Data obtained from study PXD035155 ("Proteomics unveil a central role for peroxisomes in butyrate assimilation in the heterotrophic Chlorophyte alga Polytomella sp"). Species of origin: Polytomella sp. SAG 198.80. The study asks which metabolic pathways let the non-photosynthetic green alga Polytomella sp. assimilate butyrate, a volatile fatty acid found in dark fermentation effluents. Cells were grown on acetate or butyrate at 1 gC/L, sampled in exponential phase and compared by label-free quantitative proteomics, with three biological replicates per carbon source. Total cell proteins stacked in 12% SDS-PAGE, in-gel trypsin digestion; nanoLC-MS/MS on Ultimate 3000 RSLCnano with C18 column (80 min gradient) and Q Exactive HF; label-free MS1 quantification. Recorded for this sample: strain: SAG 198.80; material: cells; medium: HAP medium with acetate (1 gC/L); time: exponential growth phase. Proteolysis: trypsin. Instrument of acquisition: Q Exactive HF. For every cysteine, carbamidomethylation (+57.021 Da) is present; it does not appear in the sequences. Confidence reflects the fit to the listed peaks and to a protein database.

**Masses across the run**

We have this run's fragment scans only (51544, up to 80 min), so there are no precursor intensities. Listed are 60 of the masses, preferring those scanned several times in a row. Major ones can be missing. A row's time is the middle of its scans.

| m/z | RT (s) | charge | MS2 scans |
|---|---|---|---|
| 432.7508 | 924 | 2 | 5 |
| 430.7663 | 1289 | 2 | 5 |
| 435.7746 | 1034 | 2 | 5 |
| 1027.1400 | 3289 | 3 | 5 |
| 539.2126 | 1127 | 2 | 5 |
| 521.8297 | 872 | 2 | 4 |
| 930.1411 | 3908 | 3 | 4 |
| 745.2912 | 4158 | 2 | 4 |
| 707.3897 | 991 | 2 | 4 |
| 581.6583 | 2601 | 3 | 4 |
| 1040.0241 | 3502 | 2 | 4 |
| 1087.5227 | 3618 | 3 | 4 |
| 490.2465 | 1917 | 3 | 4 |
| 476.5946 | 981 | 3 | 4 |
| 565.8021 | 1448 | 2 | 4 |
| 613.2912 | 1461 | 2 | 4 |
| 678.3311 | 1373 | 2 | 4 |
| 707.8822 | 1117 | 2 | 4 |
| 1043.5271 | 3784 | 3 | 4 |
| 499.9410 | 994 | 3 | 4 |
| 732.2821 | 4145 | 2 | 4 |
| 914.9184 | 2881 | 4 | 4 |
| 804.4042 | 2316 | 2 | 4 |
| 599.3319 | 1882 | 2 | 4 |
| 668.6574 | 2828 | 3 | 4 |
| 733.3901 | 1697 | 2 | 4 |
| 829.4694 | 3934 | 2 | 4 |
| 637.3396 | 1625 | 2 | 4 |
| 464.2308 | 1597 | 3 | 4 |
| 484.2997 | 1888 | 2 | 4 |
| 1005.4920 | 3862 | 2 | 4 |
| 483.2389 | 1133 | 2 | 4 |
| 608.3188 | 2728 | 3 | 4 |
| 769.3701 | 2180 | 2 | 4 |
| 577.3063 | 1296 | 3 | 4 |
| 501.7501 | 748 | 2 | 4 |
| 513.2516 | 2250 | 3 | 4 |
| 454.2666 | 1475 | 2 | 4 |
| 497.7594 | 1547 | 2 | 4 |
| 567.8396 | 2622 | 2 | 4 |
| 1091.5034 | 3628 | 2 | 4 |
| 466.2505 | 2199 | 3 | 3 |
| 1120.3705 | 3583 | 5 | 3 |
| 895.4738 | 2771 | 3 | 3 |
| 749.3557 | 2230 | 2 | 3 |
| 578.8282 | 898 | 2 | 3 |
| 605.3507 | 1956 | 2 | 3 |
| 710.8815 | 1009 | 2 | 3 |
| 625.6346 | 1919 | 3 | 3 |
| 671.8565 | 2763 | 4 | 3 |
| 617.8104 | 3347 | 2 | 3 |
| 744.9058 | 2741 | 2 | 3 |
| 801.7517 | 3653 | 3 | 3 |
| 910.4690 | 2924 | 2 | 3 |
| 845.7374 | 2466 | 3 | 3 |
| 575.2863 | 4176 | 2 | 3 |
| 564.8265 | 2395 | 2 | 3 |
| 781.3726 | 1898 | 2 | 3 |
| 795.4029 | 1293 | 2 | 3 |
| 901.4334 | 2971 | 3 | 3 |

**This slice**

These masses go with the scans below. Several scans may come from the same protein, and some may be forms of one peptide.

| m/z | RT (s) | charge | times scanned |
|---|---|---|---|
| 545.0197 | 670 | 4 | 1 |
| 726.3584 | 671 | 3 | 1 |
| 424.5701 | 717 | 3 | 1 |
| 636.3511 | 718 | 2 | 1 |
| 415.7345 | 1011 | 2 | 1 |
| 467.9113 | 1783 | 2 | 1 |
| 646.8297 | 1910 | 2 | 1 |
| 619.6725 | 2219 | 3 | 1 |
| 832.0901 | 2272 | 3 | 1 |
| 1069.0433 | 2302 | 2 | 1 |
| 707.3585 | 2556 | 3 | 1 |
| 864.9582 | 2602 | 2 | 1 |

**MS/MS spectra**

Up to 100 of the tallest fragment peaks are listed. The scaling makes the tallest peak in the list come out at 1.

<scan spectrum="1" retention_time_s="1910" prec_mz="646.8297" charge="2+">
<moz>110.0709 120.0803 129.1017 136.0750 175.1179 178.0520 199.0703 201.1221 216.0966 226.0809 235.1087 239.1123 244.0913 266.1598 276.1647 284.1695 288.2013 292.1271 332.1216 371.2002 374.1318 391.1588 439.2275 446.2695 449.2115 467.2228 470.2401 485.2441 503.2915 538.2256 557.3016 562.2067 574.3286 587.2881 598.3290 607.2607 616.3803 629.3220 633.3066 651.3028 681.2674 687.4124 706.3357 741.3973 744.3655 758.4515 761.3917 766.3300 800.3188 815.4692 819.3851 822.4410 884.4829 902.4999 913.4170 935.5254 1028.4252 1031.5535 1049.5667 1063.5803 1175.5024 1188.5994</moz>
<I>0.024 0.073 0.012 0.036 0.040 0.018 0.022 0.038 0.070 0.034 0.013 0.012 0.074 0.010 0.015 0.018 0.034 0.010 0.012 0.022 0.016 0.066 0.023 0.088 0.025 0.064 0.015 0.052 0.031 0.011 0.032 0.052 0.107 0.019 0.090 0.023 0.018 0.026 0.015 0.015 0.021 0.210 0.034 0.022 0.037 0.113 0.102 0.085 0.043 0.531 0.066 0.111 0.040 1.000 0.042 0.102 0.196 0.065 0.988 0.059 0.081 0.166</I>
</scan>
Proposed sequence: NEFSGALQGLTR (prob. 99%)
From: threonine--tRNA ligase (PPAR00522_LOCUS19218, A0A7S0VMW3, Polytomella parva)
Assignments:
immonium F	120.0803
y1	175.1179
a2	216.0966
b2-18	226.0809
b2	244.0913
y2	276.1647
internal FSG	292.1271
b3-17	374.1318
b3	391.1588
y4	446.2695
y5-17	557.3016
y5	574.3286
y6	687.4124
y7	758.4515
y8	815.4692
y9-18	884.4829
y9	902.4999
y10-18	1031.5535
y10	1049.5667

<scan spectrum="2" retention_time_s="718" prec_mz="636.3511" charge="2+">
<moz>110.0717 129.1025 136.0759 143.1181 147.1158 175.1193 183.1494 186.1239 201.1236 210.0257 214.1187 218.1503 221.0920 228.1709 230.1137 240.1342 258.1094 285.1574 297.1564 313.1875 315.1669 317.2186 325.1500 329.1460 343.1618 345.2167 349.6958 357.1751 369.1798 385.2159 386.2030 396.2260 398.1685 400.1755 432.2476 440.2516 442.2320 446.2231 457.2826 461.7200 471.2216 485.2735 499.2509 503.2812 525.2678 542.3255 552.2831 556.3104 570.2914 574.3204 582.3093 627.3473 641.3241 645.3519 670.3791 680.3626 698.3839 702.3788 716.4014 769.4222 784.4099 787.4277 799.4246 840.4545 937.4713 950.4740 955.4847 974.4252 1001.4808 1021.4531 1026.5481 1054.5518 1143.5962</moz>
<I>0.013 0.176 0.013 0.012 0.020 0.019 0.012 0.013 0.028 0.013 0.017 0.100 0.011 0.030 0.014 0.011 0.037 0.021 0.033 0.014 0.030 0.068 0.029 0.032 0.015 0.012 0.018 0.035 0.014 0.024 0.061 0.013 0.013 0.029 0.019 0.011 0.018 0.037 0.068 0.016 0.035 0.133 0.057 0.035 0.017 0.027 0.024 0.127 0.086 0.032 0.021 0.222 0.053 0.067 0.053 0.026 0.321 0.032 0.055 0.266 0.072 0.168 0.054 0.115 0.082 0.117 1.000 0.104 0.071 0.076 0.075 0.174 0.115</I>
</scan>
Proposed sequence: KGEAVAAAAADVKA (prob. 99%)
From: threonine--tRNA ligase (PPAR00522_LOCUS19218, A0A7S0VMW3, Polytomella parva)
Assignments:
b2	186.1239
y2-17	201.1236
internal AAA	214.1187
y2	218.1503
internal VK	228.1709
internal GEA	258.1094
internal AAAA	285.1574
b3-18	297.1564
internal AVAA	313.1875
b3	315.1669
y3	317.2186
internal AAAD	329.1460
b8^2	349.6958
internal GEAV	357.1751
b4-17	369.1798
b9^2	385.2159
b4	386.2030
y4	432.2476
b5	485.2735
y5	503.2812
b6	556.3104
y6	574.3204
b7	627.3473
y7	645.3519
b8	698.3839
y8	716.4014
b9	769.4222
y9	787.4277
b10	840.4545
b11-18	937.4713
b11	955.4847
b12	1054.5518
y13	1143.5962

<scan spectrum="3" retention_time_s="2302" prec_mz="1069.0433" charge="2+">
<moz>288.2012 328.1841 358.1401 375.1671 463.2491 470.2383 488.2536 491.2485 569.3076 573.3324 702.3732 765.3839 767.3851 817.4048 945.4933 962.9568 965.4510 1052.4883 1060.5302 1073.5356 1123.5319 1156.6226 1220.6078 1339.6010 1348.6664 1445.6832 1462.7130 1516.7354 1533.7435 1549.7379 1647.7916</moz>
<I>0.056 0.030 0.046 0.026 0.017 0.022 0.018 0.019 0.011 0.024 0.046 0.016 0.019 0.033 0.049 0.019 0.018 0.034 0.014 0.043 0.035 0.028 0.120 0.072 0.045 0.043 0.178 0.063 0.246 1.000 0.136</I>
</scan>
Proposed sequence: QVM(ox)IVPISEASAEYAQEVR as its M+1 isotope (prob. 90%)
From: threonine--tRNA ligase (PPAR00522_LOCUS19218, A0A7S0VMW3, Polytomella parva)
Assignments:
b3-17	358.1401
b3	375.1671
b4-18	470.2383
b4	488.2536
b5-18	569.3076
y6	765.3839
y8	965.4510
y9	1052.4883
y10	1123.5319
y12	1339.6010
b14-18	1516.7354
y14	1549.7379

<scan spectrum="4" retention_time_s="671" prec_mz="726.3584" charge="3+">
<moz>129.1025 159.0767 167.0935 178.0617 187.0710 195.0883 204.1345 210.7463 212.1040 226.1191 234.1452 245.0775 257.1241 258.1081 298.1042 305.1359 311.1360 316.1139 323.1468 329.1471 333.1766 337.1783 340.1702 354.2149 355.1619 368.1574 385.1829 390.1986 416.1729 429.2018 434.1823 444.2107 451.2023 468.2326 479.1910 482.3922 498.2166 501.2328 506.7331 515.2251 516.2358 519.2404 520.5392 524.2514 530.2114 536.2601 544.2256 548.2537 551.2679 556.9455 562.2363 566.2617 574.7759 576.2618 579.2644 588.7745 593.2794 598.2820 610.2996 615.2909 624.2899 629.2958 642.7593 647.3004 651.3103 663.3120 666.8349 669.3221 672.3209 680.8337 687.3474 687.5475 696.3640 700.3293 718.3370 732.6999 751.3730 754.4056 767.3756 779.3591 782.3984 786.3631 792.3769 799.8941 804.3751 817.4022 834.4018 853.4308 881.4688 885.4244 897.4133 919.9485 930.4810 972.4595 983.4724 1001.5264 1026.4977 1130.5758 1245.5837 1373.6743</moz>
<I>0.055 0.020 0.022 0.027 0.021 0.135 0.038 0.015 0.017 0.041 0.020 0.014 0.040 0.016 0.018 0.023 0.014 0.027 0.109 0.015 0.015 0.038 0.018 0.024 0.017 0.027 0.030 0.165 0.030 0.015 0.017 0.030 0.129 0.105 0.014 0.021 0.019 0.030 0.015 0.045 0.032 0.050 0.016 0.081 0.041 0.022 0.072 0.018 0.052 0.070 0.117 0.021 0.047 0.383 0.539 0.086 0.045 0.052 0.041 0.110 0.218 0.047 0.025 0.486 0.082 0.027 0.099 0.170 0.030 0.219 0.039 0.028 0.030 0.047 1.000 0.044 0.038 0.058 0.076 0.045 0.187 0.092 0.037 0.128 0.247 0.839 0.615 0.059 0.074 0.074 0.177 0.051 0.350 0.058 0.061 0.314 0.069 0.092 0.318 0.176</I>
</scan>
Proposed sequence: GHQQQPQKDEALVAAGEGEGK (prob. 99%)
From: threonine--tRNA ligase (PPAR00522_LOCUS19218, A0A7S0VMW3, Polytomella parva)
Assignments:
y1-18	129.1025
internal GE-28	159.0767
y3^2	167.0935
internal GE	187.0710
b2	195.0883
y2	204.1345
internal QP	226.1191
internal DE	245.0775
internal QQ	257.1241
internal AGE	258.1081
internal DEA-18	298.1042
b3-18	305.1359
internal DEA	316.1139
b3	323.1468
internal AAGE	329.1471
y3	333.1766
internal PQK	354.2149
internal QQQ	385.1829
y4	390.1986
b4-17	434.1823
internal KDEA	444.2107
b4	451.2023
y5-18	501.2328
y5	519.2404
b9^2	524.2514
a5	551.2679
b5-17	562.2363
y6	576.2618
b5	579.2644
b10^2	588.7745
internal PQKDE	598.2820
b11-18^2	615.2909
b11^2	624.2899
y7-18	629.2958
y7	647.3004
internal PQKDEA	669.3221
b12-17^2	672.3209
b12^2	680.8337
y14^2	687.3474
y8-18	700.3293
y8	718.3370
y15^2	751.3730
b7-18	786.3631
y16^2	799.8941
b7	804.3751
y9	817.4022
b17-18^2	885.4244
y10	930.4810
y19-17^2	983.4724
y11	1001.5264
y12	1130.5758
y13	1245.5837
y14	1373.6743

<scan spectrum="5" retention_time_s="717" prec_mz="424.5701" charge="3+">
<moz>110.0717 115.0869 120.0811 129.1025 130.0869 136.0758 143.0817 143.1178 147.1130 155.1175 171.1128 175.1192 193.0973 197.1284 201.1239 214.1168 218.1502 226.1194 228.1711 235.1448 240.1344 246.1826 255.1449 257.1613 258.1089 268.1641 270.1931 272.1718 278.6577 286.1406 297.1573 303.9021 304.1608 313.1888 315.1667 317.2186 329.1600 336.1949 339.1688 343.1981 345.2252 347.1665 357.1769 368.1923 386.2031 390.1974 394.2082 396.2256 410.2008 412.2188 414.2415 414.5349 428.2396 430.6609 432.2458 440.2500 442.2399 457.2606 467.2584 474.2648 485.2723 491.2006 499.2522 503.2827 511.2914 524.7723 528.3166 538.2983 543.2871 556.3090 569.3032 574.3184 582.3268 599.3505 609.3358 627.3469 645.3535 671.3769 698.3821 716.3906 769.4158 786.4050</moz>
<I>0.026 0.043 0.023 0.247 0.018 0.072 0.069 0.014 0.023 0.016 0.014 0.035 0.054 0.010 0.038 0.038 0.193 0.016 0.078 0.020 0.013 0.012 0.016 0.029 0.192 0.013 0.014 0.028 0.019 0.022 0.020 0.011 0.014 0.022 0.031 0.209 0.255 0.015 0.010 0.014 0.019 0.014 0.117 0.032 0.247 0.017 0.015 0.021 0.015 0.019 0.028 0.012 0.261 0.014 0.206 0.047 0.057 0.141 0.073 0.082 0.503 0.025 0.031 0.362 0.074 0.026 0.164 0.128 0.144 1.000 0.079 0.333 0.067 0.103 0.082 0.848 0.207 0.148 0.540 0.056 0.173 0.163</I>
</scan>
The same neutral mass as scan 2, at another charge and at about the same time. Shared peaks include scan 2's b9, y2, y3, y4, y5, y6, y7 and y8.
Proposed sequence: KGEAVAAAAADVKA (prob. 99%)
From: threonine--tRNA ligase (PPAR00522_LOCUS19218, A0A7S0VMW3, Polytomella parva)
Assignments:
internal AA-28	115.0869
internal AA	143.0817
internal AV-28	143.1178
internal AV	171.1128
y2-17	201.1239
internal AAA	214.1168
y2	218.1502
internal VK	228.1711
internal GEA	258.1089
b6^2	278.6577
internal ADV	286.1406
b3-18	297.1573
internal AVAA	313.1888
b3	315.1667
y3	317.2186
internal DVK	343.1981
internal GEAV	357.1769
b4-18	368.1923
b4	386.2031
b10-17^2	412.2188
y4	432.2458
b5-18	467.2584
b5	485.2723
y5	503.2827
a6	528.3166
b6-18	538.2983
b6	556.3090
y6	574.3184
a7	599.3505
b7-18	609.3358
b7	627.3469
y7	645.3535
b8	698.3821
y8	716.3906
b9	769.4158

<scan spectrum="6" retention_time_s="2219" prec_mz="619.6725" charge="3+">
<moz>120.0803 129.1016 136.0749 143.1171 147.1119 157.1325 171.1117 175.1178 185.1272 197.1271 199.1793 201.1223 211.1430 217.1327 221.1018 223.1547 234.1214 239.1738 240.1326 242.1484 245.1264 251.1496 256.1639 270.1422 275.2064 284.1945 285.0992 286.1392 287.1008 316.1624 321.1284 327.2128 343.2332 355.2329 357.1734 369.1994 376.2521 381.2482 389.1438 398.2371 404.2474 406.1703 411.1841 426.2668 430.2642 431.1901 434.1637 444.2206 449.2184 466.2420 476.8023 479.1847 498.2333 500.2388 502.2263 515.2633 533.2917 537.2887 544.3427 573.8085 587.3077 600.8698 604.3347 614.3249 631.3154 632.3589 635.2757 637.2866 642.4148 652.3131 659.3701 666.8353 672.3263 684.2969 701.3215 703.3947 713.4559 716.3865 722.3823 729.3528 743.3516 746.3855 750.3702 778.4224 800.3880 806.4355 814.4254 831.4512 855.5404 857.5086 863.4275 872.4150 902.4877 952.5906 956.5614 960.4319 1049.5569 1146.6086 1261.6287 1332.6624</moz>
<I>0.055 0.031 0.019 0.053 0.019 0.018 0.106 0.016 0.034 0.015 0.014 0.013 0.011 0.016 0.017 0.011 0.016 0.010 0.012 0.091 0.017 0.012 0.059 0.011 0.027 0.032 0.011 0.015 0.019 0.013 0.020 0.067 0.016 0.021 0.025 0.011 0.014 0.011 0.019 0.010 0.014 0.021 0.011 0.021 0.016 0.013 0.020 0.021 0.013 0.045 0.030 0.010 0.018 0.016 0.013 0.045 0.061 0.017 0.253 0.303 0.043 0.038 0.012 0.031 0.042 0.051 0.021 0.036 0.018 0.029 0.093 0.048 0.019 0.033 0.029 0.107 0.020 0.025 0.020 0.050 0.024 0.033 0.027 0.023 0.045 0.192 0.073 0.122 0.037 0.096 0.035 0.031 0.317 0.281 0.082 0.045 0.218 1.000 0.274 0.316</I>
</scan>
Proposed sequence: VAALAVADPFAQAVEEKK (prob. 99%)
From: threonine--tRNA ligase (PPAR00522_LOCUS19218, A0A7S0VMW3, Polytomella parva)
Assignments:
immonium F	120.0803
y1-18	129.1016
a2	143.1171
y1	147.1119
internal AL-28	157.1325
b2	171.1117
internal AL	185.1272
internal PF-28	217.1327
b3	242.1484
internal PF	245.1264
internal AAL	256.1639
y2	275.2064
internal LAV	284.1945
internal VAD	286.1392
internal PFA	316.1624
b4	355.2329
internal AVAD	357.1734
y3	404.2474
b5	426.2668
internal ADPF	431.1901
internal PFAQ	444.2206
y4	533.2917
y10^2	573.8085
internal PFAQAV	614.3249
y11^2	631.3154
y5	632.3589
y12^2	666.8353
y6	703.3947
y7-17	814.4254
y7	831.4512
y8	902.4877
y9	1049.5569
y10	1146.6086
y11	1261.6287
y12	1332.6624

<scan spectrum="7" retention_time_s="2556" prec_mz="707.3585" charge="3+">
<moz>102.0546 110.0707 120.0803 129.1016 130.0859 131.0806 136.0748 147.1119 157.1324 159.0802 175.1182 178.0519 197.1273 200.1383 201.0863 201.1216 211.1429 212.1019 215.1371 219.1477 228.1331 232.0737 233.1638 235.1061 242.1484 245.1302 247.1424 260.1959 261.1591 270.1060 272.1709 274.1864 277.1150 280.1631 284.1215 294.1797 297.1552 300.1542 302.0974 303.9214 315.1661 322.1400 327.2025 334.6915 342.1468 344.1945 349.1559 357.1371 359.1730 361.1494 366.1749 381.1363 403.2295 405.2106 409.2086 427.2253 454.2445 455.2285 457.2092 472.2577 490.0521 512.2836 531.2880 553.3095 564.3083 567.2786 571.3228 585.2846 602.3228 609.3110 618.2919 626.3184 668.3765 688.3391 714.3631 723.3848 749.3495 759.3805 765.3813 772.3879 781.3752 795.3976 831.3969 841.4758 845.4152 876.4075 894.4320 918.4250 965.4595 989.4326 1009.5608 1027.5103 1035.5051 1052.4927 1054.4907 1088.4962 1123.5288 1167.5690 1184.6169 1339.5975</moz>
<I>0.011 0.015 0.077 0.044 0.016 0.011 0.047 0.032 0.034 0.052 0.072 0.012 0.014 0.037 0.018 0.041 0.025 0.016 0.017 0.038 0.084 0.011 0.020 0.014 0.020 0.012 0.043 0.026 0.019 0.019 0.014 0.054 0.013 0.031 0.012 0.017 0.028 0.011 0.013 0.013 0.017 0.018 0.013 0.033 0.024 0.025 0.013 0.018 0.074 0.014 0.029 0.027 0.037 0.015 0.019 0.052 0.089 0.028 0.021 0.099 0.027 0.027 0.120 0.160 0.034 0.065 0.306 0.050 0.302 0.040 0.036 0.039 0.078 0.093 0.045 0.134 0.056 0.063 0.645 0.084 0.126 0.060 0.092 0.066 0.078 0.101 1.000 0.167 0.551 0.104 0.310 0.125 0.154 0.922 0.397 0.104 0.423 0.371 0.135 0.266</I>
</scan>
Proposed sequence: QVMIVPISEASAEYAQEVR (prob. 99%)
From: threonine--tRNA ligase (PPAR00522_LOCUS19218, A0A7S0VMW3, Polytomella parva)
Assignments:
immonium E	102.0546
immonium Y	136.0748
y1	175.1182
internal VP	197.1273
a2	200.1383
internal EA	201.0863
internal IS	201.1216
internal PI	211.1429
b2	228.1331
internal YA	235.1061
internal MI	245.1302
y2	274.1864
b3-17	342.1468
b3	359.1730
y3	403.2295
b4-18	454.2445
b4-17	455.2285
b4	472.2577
y4	531.2880
b5-18	553.3095
b5	571.3228
internal PISEAS	585.2846
y5	602.3228
b6	668.3765
y6	765.3813
y7-18	876.4075
y7	894.4320
y8	965.4595
y9	1052.4927
y10	1123.5288
y12	1339.5975

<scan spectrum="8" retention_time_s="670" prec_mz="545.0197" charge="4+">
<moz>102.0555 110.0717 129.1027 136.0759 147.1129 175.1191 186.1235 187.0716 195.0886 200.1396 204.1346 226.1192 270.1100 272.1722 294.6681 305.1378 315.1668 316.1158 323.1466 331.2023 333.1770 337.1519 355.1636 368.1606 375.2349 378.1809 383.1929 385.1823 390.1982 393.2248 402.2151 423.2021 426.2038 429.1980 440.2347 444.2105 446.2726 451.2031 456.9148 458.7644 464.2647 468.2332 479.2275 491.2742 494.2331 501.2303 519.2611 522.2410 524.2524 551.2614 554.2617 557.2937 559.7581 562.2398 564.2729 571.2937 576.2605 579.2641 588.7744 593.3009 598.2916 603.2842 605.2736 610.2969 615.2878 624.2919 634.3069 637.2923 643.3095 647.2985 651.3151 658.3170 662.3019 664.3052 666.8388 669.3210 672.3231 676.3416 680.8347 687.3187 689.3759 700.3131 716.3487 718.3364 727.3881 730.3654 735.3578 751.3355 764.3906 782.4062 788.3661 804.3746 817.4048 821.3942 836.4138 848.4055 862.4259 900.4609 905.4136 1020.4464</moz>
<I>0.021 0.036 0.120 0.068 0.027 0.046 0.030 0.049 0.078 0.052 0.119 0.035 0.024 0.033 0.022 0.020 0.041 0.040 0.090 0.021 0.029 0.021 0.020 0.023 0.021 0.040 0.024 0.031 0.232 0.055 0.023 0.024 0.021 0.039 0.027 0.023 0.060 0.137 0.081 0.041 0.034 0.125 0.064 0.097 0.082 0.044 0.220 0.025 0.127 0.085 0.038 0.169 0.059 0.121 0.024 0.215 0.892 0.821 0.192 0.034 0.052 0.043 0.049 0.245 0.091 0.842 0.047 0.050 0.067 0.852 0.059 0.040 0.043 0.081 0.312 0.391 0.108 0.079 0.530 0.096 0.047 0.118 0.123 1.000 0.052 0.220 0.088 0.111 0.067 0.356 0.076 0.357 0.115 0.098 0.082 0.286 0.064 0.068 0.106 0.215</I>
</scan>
Same neutral mass as scan 4, in a different charge state and at about the same time. Recurring here: that scan's b12^2, y2, y3, y4, y6, y7, y8 and y9.
Proposed sequence: GHQQQPQKDEALVAAGEGEGK (prob. 99%)
From: threonine--tRNA ligase (PPAR00522_LOCUS19218, A0A7S0VMW3, Polytomella parva)
Assignments:
immonium E	102.0555
immonium H	110.0717
y1-18	129.1027
y1	147.1129
y2-18	186.1235
internal GE	187.0716
b2	195.0886
y2	204.1346
internal QP	226.1192
b3-18	305.1378
y3-18	315.1668
internal DEA	316.1158
b3	323.1466
y3	333.1770
internal QQQ	385.1823
y4	390.1982
internal DEAL	429.1980
internal KDEA	444.2105
b4	451.2031
y5-18	501.2303
internal HQQQ	522.2410
b9^2	524.2524
b5-17	562.2398
y6	576.2605
b5	579.2641
b10^2	588.7744
b11-18^2	615.2878
b11^2	624.2919
y7	647.2985
internal PQKDEA	669.3210
b12-17^2	672.3231
b12^2	680.8347
y8	718.3364
b13^2	730.3654
b7	804.3746
y9	817.4048

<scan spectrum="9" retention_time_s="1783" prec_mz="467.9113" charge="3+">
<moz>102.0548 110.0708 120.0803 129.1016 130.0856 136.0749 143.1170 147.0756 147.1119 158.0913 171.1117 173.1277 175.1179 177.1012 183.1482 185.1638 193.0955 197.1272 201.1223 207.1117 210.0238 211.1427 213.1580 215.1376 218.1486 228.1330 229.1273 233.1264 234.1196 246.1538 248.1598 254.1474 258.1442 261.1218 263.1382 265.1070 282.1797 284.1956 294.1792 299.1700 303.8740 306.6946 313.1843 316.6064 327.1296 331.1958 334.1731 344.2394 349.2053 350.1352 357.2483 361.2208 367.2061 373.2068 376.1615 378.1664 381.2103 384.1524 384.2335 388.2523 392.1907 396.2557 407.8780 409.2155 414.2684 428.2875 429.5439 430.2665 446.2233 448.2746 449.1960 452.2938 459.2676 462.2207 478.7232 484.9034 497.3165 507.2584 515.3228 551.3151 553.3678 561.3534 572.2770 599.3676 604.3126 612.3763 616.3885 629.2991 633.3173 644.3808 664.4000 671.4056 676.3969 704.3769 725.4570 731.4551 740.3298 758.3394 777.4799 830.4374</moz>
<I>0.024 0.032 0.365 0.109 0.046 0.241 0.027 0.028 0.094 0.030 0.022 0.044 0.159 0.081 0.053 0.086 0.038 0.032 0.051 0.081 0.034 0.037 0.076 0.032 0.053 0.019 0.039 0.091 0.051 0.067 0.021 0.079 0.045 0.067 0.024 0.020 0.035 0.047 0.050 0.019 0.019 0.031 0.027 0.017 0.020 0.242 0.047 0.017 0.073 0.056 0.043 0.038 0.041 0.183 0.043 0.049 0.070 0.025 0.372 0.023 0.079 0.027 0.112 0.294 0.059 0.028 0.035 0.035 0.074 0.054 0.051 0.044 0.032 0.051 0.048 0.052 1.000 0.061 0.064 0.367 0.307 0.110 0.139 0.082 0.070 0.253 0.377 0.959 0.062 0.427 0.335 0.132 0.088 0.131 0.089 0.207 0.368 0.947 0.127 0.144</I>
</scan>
Proposed sequence: RINLFEGYYAR (prob. 99%)
From: threonine--tRNA ligase (PPAR00522_LOCUS19218, A0A7S0VMW3, Polytomella parva)
Assignments:
immonium E	102.0548
immonium F	120.0803
immonium Y	136.0749
y1-17	158.0913
y1	175.1179
internal IN	228.1330
y2-17	229.1273
y2	246.1538
internal YY	327.1296
b3-17	367.2061
internal GYY	384.1524
b3	384.2335
y3-17	392.1907
y3	409.2155
b4	497.3165
y4	572.2770
a5	616.3885
y5	629.2991
b5	644.3808
y6-18	740.3298
y6	758.3394
b7	830.4374

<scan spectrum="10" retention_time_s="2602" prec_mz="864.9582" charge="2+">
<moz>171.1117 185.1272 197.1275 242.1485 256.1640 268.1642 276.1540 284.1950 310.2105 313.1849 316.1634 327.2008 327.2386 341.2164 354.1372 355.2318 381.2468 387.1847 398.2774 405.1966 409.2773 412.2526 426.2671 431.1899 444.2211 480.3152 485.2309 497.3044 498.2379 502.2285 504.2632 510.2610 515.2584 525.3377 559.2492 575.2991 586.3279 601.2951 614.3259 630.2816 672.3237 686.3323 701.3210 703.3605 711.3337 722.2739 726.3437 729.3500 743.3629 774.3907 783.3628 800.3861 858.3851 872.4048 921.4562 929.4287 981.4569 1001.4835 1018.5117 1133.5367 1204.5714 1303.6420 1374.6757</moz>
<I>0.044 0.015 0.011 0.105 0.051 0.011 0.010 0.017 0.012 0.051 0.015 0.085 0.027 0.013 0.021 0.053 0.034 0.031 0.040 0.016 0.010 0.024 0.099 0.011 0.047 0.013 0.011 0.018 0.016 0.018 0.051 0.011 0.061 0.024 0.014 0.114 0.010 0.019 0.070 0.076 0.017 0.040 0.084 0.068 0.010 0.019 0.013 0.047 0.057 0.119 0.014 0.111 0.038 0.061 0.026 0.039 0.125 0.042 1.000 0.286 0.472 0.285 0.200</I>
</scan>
Compared with scan 6, this peptide measures about 128.09 Da lighter. The peaks in common include that scan's b2, b3, b4 and b5. Shifted by that mass: scan 6's y3 to 276.1540 (y2 here), y4 to 405.1966 (y3 here), y5 to 504.2632 (y4 here), y6 to 575.2991 (y5 here), y7 to 703.3605 (y6 here).
Proposed sequence: VAALAVADPFAQAVEEK (prob. 99%)
From: threonine--tRNA ligase (PPAR00522_LOCUS19218, A0A7S0VMW3, Polytomella parva)
Assignments:
b2	171.1117
internal AL	185.1272
b3	242.1485
internal AAL	256.1640
y2	276.1540
internal LAV	284.1950
internal PFA	316.1634
internal AALA	327.2008
a4	327.2386
b4	355.2318
y3-18	387.1847
y3	405.1966
b5	426.2671
internal ADPF	431.1899
internal PFAQ	444.2211
y4	504.2632
internal PFAQA	515.2584
b6	525.3377
y5	575.2991
internal PFAQAV	614.3259
y6-17	686.3323
y6	703.3605
y7	774.3907
y8	921.4562
y9-17	1001.4835
y9	1018.5117
y10	1133.5367
y11	1204.5714
y12	1303.6420
y13	1374.6757

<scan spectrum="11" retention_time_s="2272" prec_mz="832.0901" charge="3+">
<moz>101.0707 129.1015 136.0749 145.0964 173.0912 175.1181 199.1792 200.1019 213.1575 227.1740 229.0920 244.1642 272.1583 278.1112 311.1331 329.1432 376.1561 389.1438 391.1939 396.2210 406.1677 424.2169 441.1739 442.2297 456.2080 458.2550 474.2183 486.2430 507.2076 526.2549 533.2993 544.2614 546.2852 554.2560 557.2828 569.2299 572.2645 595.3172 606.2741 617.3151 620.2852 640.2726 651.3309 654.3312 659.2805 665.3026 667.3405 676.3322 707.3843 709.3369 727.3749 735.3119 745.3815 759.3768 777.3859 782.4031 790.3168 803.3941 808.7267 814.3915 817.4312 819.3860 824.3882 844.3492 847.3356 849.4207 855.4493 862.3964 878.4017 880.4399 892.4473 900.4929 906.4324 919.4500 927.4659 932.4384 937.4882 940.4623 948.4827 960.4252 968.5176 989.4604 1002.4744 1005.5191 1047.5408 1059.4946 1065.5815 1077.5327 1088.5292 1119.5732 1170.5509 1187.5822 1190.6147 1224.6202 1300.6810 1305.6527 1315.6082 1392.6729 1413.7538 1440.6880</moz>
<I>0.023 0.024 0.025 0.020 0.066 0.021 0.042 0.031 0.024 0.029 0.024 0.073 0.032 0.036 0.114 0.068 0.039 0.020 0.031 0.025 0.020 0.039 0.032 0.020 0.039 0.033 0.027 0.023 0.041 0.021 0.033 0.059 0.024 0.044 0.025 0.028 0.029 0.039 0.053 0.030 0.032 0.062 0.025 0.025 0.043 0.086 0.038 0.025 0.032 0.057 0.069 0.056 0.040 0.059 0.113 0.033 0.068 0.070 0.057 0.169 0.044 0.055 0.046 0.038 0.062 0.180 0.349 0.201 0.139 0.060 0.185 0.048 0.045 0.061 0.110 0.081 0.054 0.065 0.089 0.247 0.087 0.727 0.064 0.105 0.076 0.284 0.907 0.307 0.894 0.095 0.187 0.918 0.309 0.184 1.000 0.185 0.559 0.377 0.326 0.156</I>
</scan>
Proposed sequence: EAQLAQYNYILVVGEQERNEK (prob. 99%)
From: threonine--tRNA ligase (PPAR00522_LOCUS19218, A0A7S0VMW3, Polytomella parva)
Assignments:
immonium Q	101.0707
y1-18	129.1015
immonium Y	136.0749
a2	173.0912
b3-18	311.1331
b3	329.1432
internal NYI	391.1939
internal QYN	406.1677
b4-18	424.2169
internal YNY	441.1739
b4	442.2297
internal YNYI	554.2560
internal QYNY	569.2299
y12^2	707.3843
y6	803.3941
y15^2	927.4659
y7	932.4384
y8	989.4604
y9	1088.5292
y10	1187.5822
y11	1300.6810
y12	1413.7538

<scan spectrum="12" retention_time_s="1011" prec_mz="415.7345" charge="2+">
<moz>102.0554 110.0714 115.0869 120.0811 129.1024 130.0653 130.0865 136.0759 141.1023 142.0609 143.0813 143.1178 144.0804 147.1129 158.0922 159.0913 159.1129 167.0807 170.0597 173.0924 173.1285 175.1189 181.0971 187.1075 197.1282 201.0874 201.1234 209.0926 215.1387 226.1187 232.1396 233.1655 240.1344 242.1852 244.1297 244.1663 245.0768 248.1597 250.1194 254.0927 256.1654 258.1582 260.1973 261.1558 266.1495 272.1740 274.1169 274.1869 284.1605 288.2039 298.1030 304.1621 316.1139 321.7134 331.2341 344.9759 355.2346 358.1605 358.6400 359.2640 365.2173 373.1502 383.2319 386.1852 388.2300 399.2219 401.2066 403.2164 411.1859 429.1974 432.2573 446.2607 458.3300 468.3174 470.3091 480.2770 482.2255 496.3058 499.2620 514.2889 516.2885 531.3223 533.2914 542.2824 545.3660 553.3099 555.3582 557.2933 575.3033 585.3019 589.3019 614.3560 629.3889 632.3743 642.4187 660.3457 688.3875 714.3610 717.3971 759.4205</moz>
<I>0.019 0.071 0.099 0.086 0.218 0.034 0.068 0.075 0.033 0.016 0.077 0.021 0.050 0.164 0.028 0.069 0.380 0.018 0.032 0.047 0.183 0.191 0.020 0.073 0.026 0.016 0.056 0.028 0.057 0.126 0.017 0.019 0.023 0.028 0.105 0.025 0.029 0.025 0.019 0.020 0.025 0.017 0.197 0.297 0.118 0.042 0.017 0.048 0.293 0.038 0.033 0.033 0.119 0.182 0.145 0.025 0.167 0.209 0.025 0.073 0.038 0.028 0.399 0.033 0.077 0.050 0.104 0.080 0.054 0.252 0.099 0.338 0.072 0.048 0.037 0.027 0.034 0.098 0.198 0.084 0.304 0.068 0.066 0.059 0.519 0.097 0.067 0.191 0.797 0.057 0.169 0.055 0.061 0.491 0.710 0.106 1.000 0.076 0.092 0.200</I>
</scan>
Proposed sequence: AALEDALK (prob. 99%)
From: threonine--tRNA ligase (PPAR00522_LOCUS19218, A0A7S0VMW3, Polytomella parva)
Assignments:
immonium E	102.0554
a2	115.0869
y1-18	129.1024
y1-17	130.0865
b2	143.0813
y1	147.1129
y2-18	242.1852
b3	256.1654
y2	260.1973
internal EDA-18	298.1030
internal EDA	316.1139
y3	331.2341
internal LED	358.1605
internal ALED	429.1974
y4	446.2607
b5-18	482.2255
y5-18	557.2933
y5	575.3033
y6	688.3875
y7	759.4205

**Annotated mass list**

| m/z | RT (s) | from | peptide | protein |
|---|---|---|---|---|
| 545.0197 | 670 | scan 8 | GHQQQPQKDEALVAAGEGEGK | threonine--tRNA ligase (A0A7S0VMW3) |
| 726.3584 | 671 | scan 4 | GHQQQPQKDEALVAAGEGEGK | threonine--tRNA ligase (A0A7S0VMW3) |
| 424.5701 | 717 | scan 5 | KGEAVAAAAADVKA | threonine--tRNA ligase (A0A7S0VMW3) |
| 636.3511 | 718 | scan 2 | KGEAVAAAAADVKA | threonine--tRNA ligase (A0A7S0VMW3) |
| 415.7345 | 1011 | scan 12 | AALEDALK | threonine--tRNA ligase (A0A7S0VMW3) |
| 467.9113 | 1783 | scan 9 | RINLFEGYYAR | threonine--tRNA ligase (A0A7S0VMW3) |
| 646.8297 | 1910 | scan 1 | NEFSGALQGLTR | threonine--tRNA ligase (A0A7S0VMW3) |
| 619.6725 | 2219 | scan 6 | VAALAVADPFAQAVEEKK | threonine--tRNA ligase (A0A7S0VMW3) |
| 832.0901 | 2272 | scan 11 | EAQLAQYNYILVVGEQERNEK | threonine--tRNA ligase (A0A7S0VMW3) |
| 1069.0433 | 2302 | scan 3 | QVM(ox)IVPISEASAEYAQEVR as its M+1 isotope | threonine--tRNA ligase (A0A7S0VMW3) |
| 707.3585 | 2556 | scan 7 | QVMIVPISEASAEYAQEVR | threonine--tRNA ligase (A0A7S0VMW3) |
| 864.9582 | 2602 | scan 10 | VAALAVADPFAQAVEEK | threonine--tRNA ligase (A0A7S0VMW3) |

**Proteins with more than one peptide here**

- Scans 1, 2, 3, 4, 5, 6, 7, 8, 9, 10, 11 and 12: 9 peptides of threonine--tRNA ligase (PPAR00522_LOCUS19218, A0A7S0VMW3, Polytomella parva). These scans cover residues 25-42, 48-58, 433-444, 507-514, 609-627, 652-672 and 713-747 of its 747 residues.